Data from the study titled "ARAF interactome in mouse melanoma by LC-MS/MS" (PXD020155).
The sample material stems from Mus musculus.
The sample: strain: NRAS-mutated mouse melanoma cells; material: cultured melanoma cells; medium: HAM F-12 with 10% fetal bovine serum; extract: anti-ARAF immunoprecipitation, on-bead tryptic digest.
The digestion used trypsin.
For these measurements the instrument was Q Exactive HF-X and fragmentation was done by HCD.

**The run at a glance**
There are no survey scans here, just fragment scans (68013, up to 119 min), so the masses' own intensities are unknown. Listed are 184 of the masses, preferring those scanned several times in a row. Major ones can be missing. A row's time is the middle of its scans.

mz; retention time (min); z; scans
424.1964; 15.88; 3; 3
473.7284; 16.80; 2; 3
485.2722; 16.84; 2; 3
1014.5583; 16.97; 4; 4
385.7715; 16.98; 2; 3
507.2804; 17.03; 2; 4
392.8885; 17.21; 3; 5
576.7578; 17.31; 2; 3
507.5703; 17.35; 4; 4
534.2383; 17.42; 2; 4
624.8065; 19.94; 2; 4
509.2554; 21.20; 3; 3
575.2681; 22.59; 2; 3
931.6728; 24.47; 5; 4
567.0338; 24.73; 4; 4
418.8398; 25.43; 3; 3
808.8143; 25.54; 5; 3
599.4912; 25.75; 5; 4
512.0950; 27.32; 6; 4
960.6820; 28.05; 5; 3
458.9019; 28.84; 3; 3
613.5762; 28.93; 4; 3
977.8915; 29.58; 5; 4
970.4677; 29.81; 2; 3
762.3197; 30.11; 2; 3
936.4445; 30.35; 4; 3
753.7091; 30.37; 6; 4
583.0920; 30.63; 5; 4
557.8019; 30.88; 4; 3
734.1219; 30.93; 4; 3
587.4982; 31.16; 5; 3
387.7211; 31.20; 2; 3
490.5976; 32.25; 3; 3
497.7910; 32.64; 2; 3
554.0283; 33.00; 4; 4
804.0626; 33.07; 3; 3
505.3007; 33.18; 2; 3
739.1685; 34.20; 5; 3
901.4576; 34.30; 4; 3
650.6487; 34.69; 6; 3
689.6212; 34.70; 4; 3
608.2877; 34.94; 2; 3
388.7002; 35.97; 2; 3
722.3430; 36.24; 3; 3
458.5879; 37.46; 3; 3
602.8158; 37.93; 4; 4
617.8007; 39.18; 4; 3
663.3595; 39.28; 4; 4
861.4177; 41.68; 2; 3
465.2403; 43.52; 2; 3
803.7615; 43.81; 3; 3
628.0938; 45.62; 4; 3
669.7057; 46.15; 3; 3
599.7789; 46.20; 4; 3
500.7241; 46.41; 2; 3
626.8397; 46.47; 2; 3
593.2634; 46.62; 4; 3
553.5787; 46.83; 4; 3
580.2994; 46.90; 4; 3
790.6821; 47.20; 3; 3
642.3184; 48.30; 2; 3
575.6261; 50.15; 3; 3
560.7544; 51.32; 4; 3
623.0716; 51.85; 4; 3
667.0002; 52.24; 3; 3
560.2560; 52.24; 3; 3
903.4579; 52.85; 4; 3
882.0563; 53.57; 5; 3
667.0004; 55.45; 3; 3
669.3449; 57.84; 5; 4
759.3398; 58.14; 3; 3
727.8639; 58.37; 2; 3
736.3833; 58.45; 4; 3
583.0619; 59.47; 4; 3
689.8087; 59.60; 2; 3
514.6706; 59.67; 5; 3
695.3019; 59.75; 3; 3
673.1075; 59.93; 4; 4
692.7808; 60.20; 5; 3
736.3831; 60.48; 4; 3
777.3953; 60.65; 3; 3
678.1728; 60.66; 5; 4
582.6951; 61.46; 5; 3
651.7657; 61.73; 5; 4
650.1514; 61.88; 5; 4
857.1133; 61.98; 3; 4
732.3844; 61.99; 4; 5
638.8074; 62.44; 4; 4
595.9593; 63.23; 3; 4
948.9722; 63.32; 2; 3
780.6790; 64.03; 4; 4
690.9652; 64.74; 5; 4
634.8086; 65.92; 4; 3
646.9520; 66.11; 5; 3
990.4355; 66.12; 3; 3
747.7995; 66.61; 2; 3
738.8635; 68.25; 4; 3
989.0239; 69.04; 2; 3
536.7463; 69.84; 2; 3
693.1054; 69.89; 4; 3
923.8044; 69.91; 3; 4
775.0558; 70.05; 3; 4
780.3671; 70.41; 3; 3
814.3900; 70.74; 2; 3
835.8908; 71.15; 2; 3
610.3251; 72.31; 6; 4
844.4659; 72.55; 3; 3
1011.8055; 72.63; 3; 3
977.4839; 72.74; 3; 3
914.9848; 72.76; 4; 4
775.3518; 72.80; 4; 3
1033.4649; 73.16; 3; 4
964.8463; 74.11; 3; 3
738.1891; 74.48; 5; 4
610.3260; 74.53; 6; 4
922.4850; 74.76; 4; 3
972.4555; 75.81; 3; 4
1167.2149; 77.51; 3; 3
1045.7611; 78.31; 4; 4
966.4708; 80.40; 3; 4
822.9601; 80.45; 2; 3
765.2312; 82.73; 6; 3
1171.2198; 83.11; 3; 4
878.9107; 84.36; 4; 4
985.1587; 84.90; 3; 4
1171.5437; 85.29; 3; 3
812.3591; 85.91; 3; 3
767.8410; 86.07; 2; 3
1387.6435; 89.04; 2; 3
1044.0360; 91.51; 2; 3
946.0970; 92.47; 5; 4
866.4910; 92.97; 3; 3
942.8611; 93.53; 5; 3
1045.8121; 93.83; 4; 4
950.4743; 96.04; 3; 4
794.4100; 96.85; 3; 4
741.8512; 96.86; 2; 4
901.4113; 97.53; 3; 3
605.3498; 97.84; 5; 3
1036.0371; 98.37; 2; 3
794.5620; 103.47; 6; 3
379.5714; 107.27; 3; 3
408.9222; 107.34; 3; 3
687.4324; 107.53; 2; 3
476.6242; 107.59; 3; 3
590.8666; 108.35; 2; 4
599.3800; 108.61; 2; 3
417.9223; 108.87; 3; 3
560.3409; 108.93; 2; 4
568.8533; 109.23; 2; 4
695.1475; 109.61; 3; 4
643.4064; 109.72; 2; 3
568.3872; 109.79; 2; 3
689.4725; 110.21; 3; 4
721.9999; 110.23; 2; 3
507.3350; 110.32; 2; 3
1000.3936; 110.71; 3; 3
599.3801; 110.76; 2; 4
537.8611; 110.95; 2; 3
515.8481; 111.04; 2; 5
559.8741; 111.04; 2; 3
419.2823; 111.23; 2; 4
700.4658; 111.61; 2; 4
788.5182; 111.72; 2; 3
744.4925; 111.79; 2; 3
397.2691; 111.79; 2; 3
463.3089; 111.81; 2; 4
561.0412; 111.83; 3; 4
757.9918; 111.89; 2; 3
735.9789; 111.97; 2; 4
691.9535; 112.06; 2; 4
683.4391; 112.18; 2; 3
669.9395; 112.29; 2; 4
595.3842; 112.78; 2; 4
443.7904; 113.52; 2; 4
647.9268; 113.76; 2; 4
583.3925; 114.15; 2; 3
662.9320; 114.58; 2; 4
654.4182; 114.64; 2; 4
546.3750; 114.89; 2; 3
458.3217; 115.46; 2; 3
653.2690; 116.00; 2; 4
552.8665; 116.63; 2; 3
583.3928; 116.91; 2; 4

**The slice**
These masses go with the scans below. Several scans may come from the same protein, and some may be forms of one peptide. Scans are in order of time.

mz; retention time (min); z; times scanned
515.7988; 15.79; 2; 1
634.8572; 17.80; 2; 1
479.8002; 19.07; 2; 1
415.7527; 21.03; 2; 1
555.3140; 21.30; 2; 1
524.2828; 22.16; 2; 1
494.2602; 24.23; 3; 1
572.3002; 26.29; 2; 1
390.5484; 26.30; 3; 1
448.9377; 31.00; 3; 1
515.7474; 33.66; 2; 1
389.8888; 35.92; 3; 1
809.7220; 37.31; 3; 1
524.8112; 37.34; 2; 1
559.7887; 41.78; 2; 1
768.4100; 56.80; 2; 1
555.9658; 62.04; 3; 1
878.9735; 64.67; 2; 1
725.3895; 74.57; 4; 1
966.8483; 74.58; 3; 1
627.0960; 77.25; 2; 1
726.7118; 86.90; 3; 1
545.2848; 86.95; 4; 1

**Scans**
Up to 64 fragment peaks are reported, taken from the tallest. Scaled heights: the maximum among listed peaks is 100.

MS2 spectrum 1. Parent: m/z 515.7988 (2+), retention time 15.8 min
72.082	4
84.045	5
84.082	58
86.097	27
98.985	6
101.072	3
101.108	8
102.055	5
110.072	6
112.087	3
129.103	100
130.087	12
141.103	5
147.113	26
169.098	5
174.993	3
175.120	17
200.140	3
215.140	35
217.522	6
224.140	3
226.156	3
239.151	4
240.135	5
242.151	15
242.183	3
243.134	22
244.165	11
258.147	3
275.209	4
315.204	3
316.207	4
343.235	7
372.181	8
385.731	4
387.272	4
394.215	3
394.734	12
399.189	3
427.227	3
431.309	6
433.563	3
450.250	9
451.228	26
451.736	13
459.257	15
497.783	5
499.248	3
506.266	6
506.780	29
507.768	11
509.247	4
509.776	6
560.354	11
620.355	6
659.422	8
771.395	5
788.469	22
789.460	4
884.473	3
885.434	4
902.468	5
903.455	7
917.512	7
Proposed sequence: LEEVERKK
Confidence: 0.99
From: Eukaryotic translation initiation factor 3 subunit A (Eif3a, P23116)
Fragment matches:
- immonium V, 72.082
- immonium E-H2O, 84.045
- immonium K-NH3, 84.082
- immonium L/I, 86.097
- immonium K, 101.108
- immonium E, 102.055
- immonium R-NH3, 112.087
- y1-H2O, 129.103
- y1-NH3, 130.087
- y1, 147.113
- a2, 215.140
- b2, 243.134
- y2, 275.209
- b3, 372.181
- y6-H2O++, 385.731
- y6++, 394.734
- y3, 431.309
- y7-H2O++, 450.250
- y7++, 459.257
- y4, 560.354
- y5, 659.422
- y6, 788.469
- b7, 884.473
- y7, 917.512

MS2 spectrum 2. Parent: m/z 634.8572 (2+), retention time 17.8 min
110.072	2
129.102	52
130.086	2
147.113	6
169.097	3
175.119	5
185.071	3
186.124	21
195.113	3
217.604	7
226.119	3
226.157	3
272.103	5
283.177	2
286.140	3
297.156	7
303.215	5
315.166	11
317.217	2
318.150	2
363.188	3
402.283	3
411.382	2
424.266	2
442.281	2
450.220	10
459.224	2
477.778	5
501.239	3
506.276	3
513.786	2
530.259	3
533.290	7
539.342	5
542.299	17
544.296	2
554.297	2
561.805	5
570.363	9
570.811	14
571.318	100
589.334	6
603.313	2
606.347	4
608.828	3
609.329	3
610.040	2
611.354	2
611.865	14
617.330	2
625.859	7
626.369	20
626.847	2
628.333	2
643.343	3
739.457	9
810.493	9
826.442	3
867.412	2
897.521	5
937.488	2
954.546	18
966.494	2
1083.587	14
Proposed sequence: GKEGSALSHVRK
Confidence: 0.99
From: Protein LSM12 (Lsm12, Q9D0R8)
Fragment matches:
- immonium H, 110.072
- y1-H2O, 129.102
- y1-NH3, 130.086
- y1, 147.113
- b2-NH3, 169.097
- b2, 186.124
- b3-H2O, 297.156
- y2, 303.215
- b3, 315.166
- y3, 402.283
- b5, 459.224
- y9++, 477.778
- b6, 530.259
- y10-H2O++, 533.290
- y4, 539.342
- y10++, 542.299
- b11++, 561.805
- y11++, 606.347
- precursor-H2O++, 625.859
- y5, 626.369
- b7, 643.343
- y6, 739.457
- y7, 810.493
- y8, 897.521
- y9, 954.546
- b10, 966.494
- y10, 1083.587

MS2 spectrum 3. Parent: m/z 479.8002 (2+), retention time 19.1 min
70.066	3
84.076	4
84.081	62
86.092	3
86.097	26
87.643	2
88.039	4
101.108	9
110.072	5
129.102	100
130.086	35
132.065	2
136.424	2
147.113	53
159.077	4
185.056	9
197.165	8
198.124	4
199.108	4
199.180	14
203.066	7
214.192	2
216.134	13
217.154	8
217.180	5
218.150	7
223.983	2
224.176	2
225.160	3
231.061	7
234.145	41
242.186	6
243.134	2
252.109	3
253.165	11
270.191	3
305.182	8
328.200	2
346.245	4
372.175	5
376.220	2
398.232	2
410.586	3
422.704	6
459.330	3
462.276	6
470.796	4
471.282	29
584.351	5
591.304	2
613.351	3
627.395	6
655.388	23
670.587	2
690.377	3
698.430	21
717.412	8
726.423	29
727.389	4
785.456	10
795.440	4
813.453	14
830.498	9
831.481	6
Proposed sequence: KLEELKAK
Confidence: 0.99
From: Translation machinery-associated protein 7 (Tma7, Q8K003) (or a close relative)
Fragment matches:
- immonium K-NH3, 84.081
- immonium L/I, 86.097
- a1, 101.108
- y1-H2O, 129.102
- y1-NH3, 130.086
- y1, 147.113
- a2, 214.192
- y2, 218.150
- b2-H2O, 224.176
- b2-NH3, 225.160
- b2, 242.186
- y3, 346.245
- LEE internal, 372.175
- b7-NH3++, 398.232
- y4, 459.330
- precursor-H2O++, 470.796
- precursor-NH3++, 471.282
- b5, 613.351
- y6, 717.412
- y7, 830.498

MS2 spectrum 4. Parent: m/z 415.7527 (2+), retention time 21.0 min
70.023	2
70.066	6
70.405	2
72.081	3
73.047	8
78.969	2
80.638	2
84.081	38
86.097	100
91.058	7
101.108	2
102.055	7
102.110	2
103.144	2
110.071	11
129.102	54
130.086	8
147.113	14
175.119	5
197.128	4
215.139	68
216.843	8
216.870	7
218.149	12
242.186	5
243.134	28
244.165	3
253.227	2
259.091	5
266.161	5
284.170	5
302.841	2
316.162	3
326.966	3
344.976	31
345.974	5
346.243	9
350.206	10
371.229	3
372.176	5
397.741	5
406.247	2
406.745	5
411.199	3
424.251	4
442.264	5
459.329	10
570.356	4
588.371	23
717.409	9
Compared with scan 3, this peptide measures about 128.10 Da lighter. The peaks in common include that scan's y1, y2, y3, y4 and y6.
Proposed sequence: LEELKAK
Confidence: 0.99
From: Translation machinery-associated protein 7 (Tma7, Q8K003) (or a close relative)
Fragment matches:
- immonium K-NH3, 84.081
- immonium L/I, 86.097
- immonium K, 101.108
- immonium E, 102.055
- y1-H2O, 129.102
- y1-NH3, 130.086
- y1, 147.113
- a2, 215.139
- y2, 218.149
- LK internal, 242.186
- b2, 243.134
- EE internal, 259.091
- y3, 346.243
- y6-H2O++, 350.206
- ELK internal, 371.229
- b3, 372.176
- precursor-H2O++, 406.745
- ELKA internal, 442.264
- y4, 459.329
- y5-H2O, 570.356
- y5, 588.371
- y6, 717.409

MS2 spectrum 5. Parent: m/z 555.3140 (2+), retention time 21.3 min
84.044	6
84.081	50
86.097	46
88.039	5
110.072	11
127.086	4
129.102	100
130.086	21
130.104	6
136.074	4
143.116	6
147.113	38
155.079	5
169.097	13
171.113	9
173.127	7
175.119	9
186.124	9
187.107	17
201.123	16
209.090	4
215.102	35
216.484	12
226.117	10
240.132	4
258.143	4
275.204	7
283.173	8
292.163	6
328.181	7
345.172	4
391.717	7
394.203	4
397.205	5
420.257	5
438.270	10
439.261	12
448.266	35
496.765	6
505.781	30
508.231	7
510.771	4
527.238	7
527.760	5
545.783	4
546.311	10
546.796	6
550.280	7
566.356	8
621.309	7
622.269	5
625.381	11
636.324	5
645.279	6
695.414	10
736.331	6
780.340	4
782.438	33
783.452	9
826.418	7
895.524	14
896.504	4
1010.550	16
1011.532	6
Proposed sequence: VDLSEKYKK
Confidence: 0.99
From: Matrin-3 (Matr3, Q8K310)
Fragment matches:
- immonium E-H2O, 84.044
- immonium K-NH3, 84.081
- immonium L/I, 86.097
- immonium D, 88.039
- y1-H2O, 129.102
- y1-NH3, 130.086
- y1-H2O iso1, 130.104
- immonium Y, 136.074
- y1, 147.113
- LS-CO internal, 173.127
- a2, 187.107
- LS internal, 201.123
- b2, 215.102
- EK-H2O internal, 240.132
- EK internal, 258.143
- y2, 275.204
- KY internal, 292.163
- b3, 328.181
- y6++, 391.717
- b4-H2O, 397.205
- y3-H2O, 420.257
- y3, 438.270
- y7-H2O++, 439.261
- y7++, 448.266
- y8-H2O++, 496.765
- y8++, 505.781
- precursor-H2O++, 546.311
- precursor-NH3++, 546.796
- y4, 566.356
- y5, 695.414
- y6, 782.438
- y7, 895.524
- y8, 1010.550

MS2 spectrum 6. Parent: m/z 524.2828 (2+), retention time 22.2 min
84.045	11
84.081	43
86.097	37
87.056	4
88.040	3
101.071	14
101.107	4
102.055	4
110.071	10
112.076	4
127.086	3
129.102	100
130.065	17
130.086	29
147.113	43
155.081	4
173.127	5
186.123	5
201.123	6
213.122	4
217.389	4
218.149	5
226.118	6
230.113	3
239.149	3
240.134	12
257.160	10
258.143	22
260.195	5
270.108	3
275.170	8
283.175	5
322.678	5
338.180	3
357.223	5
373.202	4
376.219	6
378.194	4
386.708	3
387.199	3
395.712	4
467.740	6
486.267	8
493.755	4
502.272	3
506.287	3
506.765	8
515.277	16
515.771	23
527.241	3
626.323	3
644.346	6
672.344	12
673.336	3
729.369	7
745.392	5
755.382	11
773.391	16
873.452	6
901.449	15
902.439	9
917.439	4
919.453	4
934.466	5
Proposed sequence: ISREWTQK
Confidence: 0.99
From: Ubiquitin-conjugating enzyme E2 D3 (Ube2d3, P61079)
Fragment matches:
- immonium E-H2O, 84.045
- immonium K-NH3, 84.081
- immonium L/I, 86.097
- immonium Q, 101.071
- immonium K, 101.107
- immonium E, 102.055
- y1-H2O, 129.102
- y1-NH3, 130.086
- y1, 147.113
- a2, 173.127
- b2, 201.123
- TQ internal, 230.113
- y2-H2O, 257.160
- y2-NH3, 258.143
- y2, 275.170
- b3, 357.223
- y3, 376.219
- b6-H2O++, 378.194
- b6++, 387.199
- y7++, 467.740
- b4, 486.267
- precursor-H2O++, 515.277
- precursor-NH3++, 515.771
- a5, 644.346
- b5, 672.344
- a6, 745.392
- b6-H2O, 755.382
- b6, 773.391
- a7, 873.452
- b7, 901.449
- y7-NH3, 917.439
- y7, 934.466

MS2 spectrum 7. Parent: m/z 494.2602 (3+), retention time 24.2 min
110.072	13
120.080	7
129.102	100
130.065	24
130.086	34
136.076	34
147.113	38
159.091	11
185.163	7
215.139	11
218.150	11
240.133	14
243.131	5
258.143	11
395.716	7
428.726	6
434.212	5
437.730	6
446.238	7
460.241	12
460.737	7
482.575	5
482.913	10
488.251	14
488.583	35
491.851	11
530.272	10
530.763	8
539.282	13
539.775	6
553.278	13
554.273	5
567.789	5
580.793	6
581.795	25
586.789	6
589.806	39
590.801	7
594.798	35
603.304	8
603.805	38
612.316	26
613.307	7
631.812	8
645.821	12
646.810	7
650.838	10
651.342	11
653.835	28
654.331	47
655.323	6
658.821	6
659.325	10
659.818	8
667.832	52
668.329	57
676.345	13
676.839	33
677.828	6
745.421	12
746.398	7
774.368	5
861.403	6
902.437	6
Proposed sequence: YNRISREWTQK
Confidence: 0.99
From: Ubiquitin-conjugating enzyme E2 D3 (Ube2d3, P61079)
Fragment matches:
- y1-H2O, 129.102
- y1-NH3, 130.086
- immonium Y, 136.076
- y1, 147.113
- immonium W, 159.091
- y2-NH3, 258.143
- b6++, 395.716
- b3, 434.212
- b7++, 460.241
- precursor-H2O+++, 488.251
- precursor-NH3+++, 488.583
- b4-NH3, 530.272
- b8++, 553.278
- b9-H2O++, 594.798
- b9++, 603.805
- y10-NH3++, 650.838
- y10-NH3++ iso1, 651.342
- b10-H2O++, 658.821
- b10-NH3++, 659.325
- b10++, 667.832
- b10++ iso1, 668.329
- b7-NH3, 902.437

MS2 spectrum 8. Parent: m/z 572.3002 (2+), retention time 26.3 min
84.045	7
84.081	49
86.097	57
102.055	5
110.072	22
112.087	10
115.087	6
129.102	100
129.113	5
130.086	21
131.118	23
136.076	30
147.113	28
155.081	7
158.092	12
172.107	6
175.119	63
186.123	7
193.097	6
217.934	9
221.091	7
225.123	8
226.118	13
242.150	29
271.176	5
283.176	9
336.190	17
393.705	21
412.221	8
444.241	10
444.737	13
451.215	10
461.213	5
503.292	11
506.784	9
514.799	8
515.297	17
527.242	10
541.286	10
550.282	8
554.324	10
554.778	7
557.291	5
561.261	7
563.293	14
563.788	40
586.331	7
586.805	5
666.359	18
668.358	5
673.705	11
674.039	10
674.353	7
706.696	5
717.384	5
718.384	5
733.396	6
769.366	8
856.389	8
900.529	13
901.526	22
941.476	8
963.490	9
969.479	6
Proposed sequence: YGTRYGASLR
Confidence: 0.99
From: Large ribosomal subunit protein eL43 (Rpl37a, P61514)
Fragment matches:
- immonium L/I, 86.097
- immonium R-NH3, 112.087
- immonium R, 129.113
- immonium Y, 136.076
- y1-NH3, 158.092
- y1, 175.119
- a2, 193.097
- b2, 221.091
- y2-NH3, 271.176
- b4-NH3, 461.213
- y5, 503.292
- precursor-H2O++, 563.293
- precursor-NH3++, 563.788
- y6, 666.359
- b7, 769.366
- b8, 856.389
- y9-NH3, 963.490
- b9, 969.479

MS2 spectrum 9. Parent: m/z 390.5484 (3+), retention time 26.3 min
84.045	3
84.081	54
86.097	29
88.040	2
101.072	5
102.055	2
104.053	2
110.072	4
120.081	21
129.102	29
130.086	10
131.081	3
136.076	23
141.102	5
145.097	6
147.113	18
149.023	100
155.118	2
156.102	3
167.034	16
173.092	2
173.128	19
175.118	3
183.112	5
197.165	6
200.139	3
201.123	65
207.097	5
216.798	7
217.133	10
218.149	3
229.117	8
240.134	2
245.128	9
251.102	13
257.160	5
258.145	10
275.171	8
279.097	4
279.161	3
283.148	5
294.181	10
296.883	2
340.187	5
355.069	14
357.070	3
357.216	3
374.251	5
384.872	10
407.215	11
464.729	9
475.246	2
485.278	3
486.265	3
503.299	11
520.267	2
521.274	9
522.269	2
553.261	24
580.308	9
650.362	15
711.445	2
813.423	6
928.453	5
Proposed sequence: KIDYFERAK
Confidence: 0.99
From: Eukaryotic translation initiation factor 3 subunit A (Eif3a, P23116)
Fragment matches:
- immonium E-H2O, 84.045
- immonium K-NH3, 84.081
- immonium L/I, 86.097
- immonium D, 88.040
- immonium E, 102.055
- immonium F, 120.081
- y1-H2O, 129.102
- y1-NH3, 130.086
- immonium Y, 136.076
- y1, 147.113
- y2-H2O, 200.139
- y2-NH3, 201.123
- y2, 218.149
- b3-NH3, 340.187
- b3, 357.216
- y3, 374.251
- precursor-NH3+++, 384.872
- y6++, 407.215
- y7++, 464.729
- y4-H2O, 485.278
- y4-NH3, 486.265
- y4, 503.299
- y8++, 521.274
- y5, 650.362
- y6, 813.423
- y7, 928.453

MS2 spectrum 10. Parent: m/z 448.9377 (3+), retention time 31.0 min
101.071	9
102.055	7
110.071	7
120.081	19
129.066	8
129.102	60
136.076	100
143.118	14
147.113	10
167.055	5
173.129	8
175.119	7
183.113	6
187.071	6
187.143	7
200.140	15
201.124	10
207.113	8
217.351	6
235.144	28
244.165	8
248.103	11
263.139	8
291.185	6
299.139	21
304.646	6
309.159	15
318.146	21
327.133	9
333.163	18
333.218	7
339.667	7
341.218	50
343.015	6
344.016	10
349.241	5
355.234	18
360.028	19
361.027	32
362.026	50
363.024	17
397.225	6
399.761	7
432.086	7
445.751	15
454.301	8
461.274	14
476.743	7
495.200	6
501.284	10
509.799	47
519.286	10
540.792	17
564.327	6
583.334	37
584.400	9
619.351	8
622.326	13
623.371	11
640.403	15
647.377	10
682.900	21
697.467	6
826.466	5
Proposed sequence: VTQVLKEKFPR
Confidence: 0.55
Runners-up: something unlisted (0.45)
From: BolA-like protein 3 (Bola3, Q8CEI1), if the peptide is right
Fragment matches:
- immonium Q, 101.071
- immonium E, 102.055
- immonium F, 120.081
- a2, 173.129
- y1, 175.119
- b2-H2O, 183.113
- b2, 201.124
- y9-NH3++, 564.327
- y10++, 623.371

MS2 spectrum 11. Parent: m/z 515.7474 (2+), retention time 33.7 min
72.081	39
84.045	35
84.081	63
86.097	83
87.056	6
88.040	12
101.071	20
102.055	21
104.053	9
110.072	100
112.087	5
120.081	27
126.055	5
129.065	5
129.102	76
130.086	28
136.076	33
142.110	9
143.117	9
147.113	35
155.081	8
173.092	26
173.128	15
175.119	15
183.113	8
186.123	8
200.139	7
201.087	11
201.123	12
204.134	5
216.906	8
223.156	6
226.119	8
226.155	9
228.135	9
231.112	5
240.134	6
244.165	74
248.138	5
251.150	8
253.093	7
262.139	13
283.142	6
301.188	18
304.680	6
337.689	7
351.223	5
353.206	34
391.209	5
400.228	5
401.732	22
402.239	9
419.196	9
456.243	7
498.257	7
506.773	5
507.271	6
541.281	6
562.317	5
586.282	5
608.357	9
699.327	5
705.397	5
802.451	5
Proposed sequence: LSMENPDPK
Confidence: 0.99
From: Insulin receptor substrate 2 (Irs2, P81122)
Fragment matches:
- immonium E-H2O, 84.045
- immonium K-NH3, 84.081
- immonium L/I, 86.097
- immonium N, 87.056
- immonium D, 88.040
- immonium E, 102.055
- immonium M, 104.053
- y1-H2O, 129.102
- y1-NH3, 130.086
- y1, 147.113
- a2, 173.128
- b2-H2O, 183.113
- b2, 201.123
- y2-H2O, 226.155
- y2, 244.165
- y4, 456.243
- y6, 699.327

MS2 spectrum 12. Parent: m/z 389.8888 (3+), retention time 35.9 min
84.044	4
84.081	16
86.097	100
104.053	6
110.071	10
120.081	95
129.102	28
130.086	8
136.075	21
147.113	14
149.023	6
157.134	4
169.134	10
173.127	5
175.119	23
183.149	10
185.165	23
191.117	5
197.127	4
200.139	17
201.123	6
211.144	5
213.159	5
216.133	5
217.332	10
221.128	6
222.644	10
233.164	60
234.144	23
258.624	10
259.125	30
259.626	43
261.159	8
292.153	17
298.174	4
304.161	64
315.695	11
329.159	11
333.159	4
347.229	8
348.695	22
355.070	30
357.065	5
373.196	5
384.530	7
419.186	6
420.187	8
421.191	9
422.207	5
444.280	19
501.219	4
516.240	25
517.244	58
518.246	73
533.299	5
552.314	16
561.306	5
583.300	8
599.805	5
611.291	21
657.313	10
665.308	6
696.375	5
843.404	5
Proposed sequence: YGRAYIPISK
Confidence: 0.99
From: Transmembrane glycoprotein NMB (Gpnmb, Q99P91)
Fragment matches:
- immonium K-NH3, 84.081
- immonium L/I, 86.097
- y1-H2O, 129.102
- y1-NH3, 130.086
- immonium Y, 136.075
- y1, 147.113
- y2-H2O, 216.133
- y4++, 222.644
- y2, 234.144
- PIS internal, 298.174
- y3, 347.229
- y4, 444.280
- a5, 583.300
- b5, 611.291

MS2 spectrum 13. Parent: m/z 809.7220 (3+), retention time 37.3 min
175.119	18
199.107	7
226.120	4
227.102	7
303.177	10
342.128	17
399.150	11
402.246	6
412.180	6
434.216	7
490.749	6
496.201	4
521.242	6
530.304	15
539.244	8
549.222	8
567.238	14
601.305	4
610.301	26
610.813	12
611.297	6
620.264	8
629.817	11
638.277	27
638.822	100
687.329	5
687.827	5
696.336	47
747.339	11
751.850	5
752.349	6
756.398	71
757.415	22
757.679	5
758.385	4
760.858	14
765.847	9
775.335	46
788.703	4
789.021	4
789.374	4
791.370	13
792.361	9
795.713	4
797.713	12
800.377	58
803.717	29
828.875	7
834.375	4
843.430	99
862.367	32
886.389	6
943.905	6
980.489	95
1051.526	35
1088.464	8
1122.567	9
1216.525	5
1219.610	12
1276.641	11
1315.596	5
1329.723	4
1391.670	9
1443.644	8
Proposed sequence: LGGDDEERESSLRPDDDRIPR
Confidence: 0.90
From: Eukaryotic translation initiation factor 3 subunit A (Eif3a, P23116)
Fragment matches:
- y1, 175.119
- precursor-H2O+++, 803.717
- b15++, 828.875
- b16++, 886.389
- b17++, 943.905
- y9-NH3, 1122.567

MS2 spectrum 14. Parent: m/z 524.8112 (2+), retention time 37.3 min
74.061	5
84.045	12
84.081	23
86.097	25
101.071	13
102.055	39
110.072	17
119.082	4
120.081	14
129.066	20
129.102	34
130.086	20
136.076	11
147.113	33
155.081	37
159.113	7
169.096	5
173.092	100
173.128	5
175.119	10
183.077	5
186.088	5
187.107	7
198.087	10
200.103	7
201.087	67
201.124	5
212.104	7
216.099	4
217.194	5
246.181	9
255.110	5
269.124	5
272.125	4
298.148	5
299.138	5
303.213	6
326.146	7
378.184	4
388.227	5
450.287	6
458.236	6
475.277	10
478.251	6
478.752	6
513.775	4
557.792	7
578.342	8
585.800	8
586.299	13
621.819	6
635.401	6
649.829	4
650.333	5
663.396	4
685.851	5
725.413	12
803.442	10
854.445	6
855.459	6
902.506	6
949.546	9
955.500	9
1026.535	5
Proposed sequence: VSELRAFVK
Confidence: 0.95
From: Hsc70-interacting protein (St13, Q99L47)
Fragment matches:
- immonium E-H2O, 84.045
- immonium K-NH3, 84.081
- immonium L/I, 86.097
- immonium E, 102.055
- immonium F, 120.081
- y1-H2O, 129.102
- y1-NH3, 130.086
- y1, 147.113
- a2, 159.113
- b2-H2O, 169.096
- b2, 187.107
- y2, 246.181
- y8++, 475.277
- b7, 803.442
- b8, 902.506
- y8, 949.546

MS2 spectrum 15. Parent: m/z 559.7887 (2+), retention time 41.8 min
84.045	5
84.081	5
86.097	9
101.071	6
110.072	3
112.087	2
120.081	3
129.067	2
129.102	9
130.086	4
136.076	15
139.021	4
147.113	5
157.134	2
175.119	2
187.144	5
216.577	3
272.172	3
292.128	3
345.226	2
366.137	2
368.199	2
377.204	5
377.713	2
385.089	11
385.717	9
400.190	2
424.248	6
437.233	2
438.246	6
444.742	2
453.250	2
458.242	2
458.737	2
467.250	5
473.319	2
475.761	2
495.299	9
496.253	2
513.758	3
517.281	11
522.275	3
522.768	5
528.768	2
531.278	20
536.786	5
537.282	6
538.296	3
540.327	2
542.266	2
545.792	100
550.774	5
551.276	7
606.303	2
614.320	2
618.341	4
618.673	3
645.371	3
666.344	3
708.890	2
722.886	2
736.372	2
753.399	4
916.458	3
Proposed sequence: AGSVADSDAVVK
Confidence: 0.30
Runners-up: something unlisted (0.70)
From: Galectin-related protein (Lgalsl, Q8VED9), if the peptide is right
Fragment matches:
- immonium K-NH3, 84.081
- a2, 101.071
- b2, 129.067
- y1-H2O, 129.102
- y1-NH3, 130.086
- y1, 147.113
- b5-H2O, 368.199
- precursor-H2O++, 550.774
- precursor-NH3++, 551.276
- y6, 618.341

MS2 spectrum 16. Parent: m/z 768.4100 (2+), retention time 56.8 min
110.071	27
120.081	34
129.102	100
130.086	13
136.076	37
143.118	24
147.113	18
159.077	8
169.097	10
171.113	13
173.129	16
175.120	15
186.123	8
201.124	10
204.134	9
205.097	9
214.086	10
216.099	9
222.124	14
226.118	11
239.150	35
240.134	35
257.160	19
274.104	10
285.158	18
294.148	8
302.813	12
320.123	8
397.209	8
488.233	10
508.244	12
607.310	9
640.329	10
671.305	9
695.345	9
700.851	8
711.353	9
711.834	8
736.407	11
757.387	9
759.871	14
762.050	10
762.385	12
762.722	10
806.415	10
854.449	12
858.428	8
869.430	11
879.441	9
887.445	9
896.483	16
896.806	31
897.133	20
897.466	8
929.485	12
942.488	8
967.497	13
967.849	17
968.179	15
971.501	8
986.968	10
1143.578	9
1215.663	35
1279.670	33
Proposed sequence: KQPALDVLYDVM[+15.9949]K
Confidence: 0.90
From: Eukaryotic translation initiation factor 3 subunit A (Eif3a, P23116)
Fragment matches:
- y1-H2O, 129.102
- y1-NH3, 130.086
- immonium Y, 136.076
- y1, 147.113
- b2-H2O, 239.150
- b2-NH3, 240.134
- b2, 257.160
- y2, 294.148
- PALD internal, 397.209
- y4, 508.244
- y5-CH4SO, 607.310
- y11++, 640.329
- y5, 671.305
- precursor-CH4SO++, 736.407
- y11-CH4SO, 1215.663
- y11, 1279.670

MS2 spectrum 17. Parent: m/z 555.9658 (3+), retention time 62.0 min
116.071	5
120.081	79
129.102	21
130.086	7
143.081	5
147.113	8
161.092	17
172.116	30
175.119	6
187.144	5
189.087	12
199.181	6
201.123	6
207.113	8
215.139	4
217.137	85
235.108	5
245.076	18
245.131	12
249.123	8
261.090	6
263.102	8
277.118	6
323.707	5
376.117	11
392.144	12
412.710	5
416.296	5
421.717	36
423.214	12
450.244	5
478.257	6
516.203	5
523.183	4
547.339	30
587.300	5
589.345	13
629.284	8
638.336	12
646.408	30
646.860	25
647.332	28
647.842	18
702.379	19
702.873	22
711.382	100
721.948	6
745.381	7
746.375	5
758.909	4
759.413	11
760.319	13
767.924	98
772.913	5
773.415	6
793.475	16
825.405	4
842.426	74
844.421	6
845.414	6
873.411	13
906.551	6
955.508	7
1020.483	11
Proposed sequence: MLEDRDLFVMRLK
Confidence: 0.99
From: Eukaryotic translation initiation factor 3 subunit A (Eif3a, P23116)
Fragment matches:
- immonium F, 120.081
- y1-H2O, 129.102
- y1-NH3, 130.086
- y1, 147.113
- a2, 217.137
- ED internal, 245.076
- b2, 245.131
- y5++, 323.707
- y3, 416.296
- EDRD internal, 516.203
- y4, 547.339
- y9++, 589.345
- y5, 646.408
- y10++, 646.860
- y11-H2O++, 702.379
- y11-NH3++, 702.873
- y11++, 711.382
- y12-NH3++, 759.413
- y12++, 767.924
- y6, 793.475
- a7, 845.414
- b7, 873.411
- y7, 906.551
- b8, 1020.483

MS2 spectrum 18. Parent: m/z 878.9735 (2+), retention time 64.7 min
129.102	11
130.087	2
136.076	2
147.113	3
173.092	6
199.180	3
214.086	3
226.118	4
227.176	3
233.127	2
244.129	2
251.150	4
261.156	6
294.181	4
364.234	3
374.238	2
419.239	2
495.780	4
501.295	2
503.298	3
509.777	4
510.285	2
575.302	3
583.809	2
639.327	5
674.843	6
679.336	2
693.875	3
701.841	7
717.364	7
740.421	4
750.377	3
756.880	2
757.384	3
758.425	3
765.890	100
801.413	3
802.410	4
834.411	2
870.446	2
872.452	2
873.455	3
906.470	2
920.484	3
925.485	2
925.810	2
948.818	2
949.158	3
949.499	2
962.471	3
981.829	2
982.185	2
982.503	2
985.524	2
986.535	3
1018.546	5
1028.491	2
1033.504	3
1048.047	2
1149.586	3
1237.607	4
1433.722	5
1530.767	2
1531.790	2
Proposed sequence: unknown

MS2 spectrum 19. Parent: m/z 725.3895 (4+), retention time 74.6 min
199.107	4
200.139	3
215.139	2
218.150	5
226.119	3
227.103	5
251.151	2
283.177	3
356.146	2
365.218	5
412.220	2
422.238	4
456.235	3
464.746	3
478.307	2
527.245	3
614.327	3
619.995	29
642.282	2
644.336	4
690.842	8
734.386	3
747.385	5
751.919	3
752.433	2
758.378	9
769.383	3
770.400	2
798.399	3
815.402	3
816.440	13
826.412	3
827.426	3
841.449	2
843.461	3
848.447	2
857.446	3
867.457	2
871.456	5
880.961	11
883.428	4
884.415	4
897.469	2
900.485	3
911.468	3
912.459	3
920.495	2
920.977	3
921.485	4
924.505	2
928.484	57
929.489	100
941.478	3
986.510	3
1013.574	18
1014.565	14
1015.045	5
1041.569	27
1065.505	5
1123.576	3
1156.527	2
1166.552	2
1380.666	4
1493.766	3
Proposed sequence: ASSRLENLGIPEEELLRQQQELFAK
Confidence: 0.90
From: Protein Dr1 (Dr1, Q91WV0)
Fragment matches:
- PE-CO internal, 199.107
- y2-H2O, 200.139
- y2, 218.150
- PE internal, 227.103
- PEE internal, 356.146
- y3, 365.218
- b9-NH3++, 456.235
- b9++, 464.746
- y4, 478.307
- y15+++, 619.995
- b6, 644.336
- y12++, 751.919
- b7, 758.378
- y13++, 816.440
- b16-H2O++, 867.457
- b8, 871.456
- y14++, 880.961
- a9, 900.485
- y15-NH3++, 920.977
- y15-NH3++ iso1, 921.485
- b9, 928.484
- y15++, 929.489
- a10, 1013.574
- b10, 1041.569

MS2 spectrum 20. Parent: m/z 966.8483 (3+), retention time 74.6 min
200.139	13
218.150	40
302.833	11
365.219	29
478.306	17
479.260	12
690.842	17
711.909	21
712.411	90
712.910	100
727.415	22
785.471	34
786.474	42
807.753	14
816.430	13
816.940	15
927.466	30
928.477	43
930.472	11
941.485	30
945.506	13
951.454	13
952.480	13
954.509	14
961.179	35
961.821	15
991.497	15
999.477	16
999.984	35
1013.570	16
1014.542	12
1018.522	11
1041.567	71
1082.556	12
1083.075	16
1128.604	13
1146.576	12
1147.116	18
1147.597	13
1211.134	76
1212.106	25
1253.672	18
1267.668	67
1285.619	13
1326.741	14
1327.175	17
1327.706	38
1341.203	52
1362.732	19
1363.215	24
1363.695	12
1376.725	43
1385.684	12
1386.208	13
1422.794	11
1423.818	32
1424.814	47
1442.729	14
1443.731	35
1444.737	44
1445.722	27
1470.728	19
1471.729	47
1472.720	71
Same neutral mass as scan 19, at another charge and at about the same time. Recurring here: that scan's b9, b10, y2, y3, y4 and y13++.
Proposed sequence: ASSRLENLGIPEEELLRQQQELFAK
Confidence: 0.90
From: Protein Dr1 (Dr1, Q91WV0)
Fragment matches:
- y2-H2O, 200.139
- y2, 218.150
- y3, 365.219
- y4, 478.306
- y13++, 816.430
- b9, 928.477
- b17-H2O++, 945.506
- b17++, 954.509
- precursor-NH3+++, 961.179
- a10, 1013.570
- y17++, 1014.542
- b18++, 1018.522
- b10, 1041.567
- b19++, 1082.556
- b21++, 1211.134
- b12, 1267.668
- b23++, 1341.203
- b24++, 1376.725

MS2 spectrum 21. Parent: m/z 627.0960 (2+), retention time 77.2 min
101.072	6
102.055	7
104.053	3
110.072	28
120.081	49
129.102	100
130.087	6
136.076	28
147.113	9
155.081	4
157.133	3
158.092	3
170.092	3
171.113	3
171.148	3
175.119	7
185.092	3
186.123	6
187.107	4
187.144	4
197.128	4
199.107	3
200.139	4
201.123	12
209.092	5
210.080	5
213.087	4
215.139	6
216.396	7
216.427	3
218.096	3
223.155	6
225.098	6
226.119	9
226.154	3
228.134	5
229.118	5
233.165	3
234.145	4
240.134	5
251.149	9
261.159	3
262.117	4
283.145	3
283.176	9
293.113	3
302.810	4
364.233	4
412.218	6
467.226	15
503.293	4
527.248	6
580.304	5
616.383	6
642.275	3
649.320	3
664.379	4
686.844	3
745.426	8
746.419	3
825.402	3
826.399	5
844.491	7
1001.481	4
Proposed sequence: unidentified

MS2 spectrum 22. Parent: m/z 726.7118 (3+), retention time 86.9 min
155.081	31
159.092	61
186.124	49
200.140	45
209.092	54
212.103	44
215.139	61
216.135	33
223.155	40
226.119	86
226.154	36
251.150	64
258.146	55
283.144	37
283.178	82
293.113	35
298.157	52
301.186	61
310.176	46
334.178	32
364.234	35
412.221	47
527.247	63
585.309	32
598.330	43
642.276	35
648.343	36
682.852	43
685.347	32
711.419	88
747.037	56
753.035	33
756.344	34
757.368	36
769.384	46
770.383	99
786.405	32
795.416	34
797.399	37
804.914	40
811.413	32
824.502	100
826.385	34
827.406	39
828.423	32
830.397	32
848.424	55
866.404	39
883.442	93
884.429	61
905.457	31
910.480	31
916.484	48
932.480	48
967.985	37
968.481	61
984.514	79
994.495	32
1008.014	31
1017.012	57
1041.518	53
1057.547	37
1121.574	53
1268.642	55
Proposed sequence: KWSFVYVFHTLGQYFQK
Confidence: 0.99
From: Transmembrane glycoprotein NMB (Gpnmb, Q99P91)
Fragment matches:
- immonium W, 159.092
- y2-NH3, 258.146
- b2-NH3, 298.157
- SFV internal, 334.178
- y4, 585.309
- b5, 648.343
- y12-NH3++, 757.368
- y6, 770.383
- b6, 811.413
- b7, 910.480
- y15++, 932.480
- y8, 984.514
- y16-NH3++, 1017.012
- b8, 1057.547
- y9, 1121.574
- y10, 1268.642

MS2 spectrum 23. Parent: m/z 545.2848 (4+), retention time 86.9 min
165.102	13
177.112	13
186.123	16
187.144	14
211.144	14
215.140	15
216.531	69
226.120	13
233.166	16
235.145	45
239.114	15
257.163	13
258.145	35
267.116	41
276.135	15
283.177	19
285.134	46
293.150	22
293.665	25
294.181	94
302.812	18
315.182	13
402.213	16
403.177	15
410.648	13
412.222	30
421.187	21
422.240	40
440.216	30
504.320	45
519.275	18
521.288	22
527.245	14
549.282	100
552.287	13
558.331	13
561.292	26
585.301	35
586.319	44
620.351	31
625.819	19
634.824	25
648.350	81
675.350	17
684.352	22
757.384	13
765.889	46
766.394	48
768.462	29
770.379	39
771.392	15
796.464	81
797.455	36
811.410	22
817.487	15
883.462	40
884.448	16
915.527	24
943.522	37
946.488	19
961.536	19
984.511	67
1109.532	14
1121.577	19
Same neutral mass as scan 22, in a different charge state and at about the same time. Recurring here: that scan's b5, b6, y4, y6, y8 and y9.
Proposed sequence: KWSFVYVFHTLGQYFQK
Confidence: 0.99
From: Transmembrane glycoprotein NMB (Gpnmb, Q99P91)
Fragment matches:
- y2-NH3, 258.145
- y4++, 293.150
- b2, 315.182
- b3, 402.213
- WSF-H2O internal, 403.177
- WSF internal, 421.187
- y3, 422.240
- a4, 521.288
- b4, 549.282
- y9-H2O++, 552.287
- y9++, 561.292
- y4, 585.301
- a5, 620.351
- y10-H2O++, 625.819
- y10++, 634.824
- b5, 648.350
- y11-H2O++, 675.350
- y11++, 684.352
- y12-NH3++, 757.384
- y12++, 765.889
- y12++ iso1, 766.394
- y6, 770.379
- b6, 811.410
- y7, 883.462
- y8, 984.511
- y9, 1121.577

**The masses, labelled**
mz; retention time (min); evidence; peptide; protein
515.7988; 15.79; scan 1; LEEVERKK; Eif3a
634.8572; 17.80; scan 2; GKEGSALSHVRK; Lsm12
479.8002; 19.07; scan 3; KLEELKAK; Tma7 (or a close relative)
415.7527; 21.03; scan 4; LEELKAK; Tma7 (or a close relative)
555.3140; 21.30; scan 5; VDLSEKYKK; Matr3
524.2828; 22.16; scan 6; ISREWTQK; Ube2d3
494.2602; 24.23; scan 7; YNRISREWTQK; Ube2d3
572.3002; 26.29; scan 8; YGTRYGASLR; Rpl37a
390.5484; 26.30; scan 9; KIDYFERAK; Eif3a
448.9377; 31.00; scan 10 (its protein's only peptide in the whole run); VTQVLKEKFPR (uncertain); Bola3, if the peptide is right (rests on one peptide)
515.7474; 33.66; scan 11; LSMENPDPK; Irs2
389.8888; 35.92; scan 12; YGRAYIPISK; Gpnmb
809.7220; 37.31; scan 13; LGGDDEERESSLRPDDDRIPR; Eif3a
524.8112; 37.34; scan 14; VSELRAFVK; St13
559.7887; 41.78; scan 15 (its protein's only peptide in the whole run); AGSVADSDAVVK (only a guess); Lgalsl, if the peptide is right (rests on one peptide)
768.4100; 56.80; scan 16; KQPALDVLYDVM[+15.9949]K; Eif3a
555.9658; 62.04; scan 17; MLEDRDLFVMRLK; Eif3a
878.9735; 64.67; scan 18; no label; -
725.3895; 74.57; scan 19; ASSRLENLGIPEEELLRQQQELFAK; Dr1
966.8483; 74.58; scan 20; ASSRLENLGIPEEELLRQQQELFAK; Dr1
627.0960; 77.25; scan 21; no label; -
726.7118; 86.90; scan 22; KWSFVYVFHTLGQYFQK; Gpnmb
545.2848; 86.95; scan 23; KWSFVYVFHTLGQYFQK; Gpnmb

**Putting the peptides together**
- Scans 1, 9, 13, 16 and 17: 5 peptides of Eukaryotic translation initiation factor 3 subunit A (Eif3a, P23116). These scans cover residues 24-36, 694-702, 753-765, 851-858 and 939-959 of its 1344 residues.
- Scans 3 and 4: 2 peptides of Translation machinery-associated protein 7 (Tma7, Q8K003). These scans cover residues 39-46 of its 64 residues. Each could also come from a close relative.
- Scans 6 and 7: 2 peptides of Ubiquitin-conjugating enzyme E2 D3 (Ube2d3, P61079). These scans cover residues 134-144 of its 147 residues.
- Scans 12, 22 and 23: 2 peptides of Transmembrane glycoprotein NMB (Gpnmb, Q99P91). These scans cover residues 170-186 and 216-225 of its 574 residues.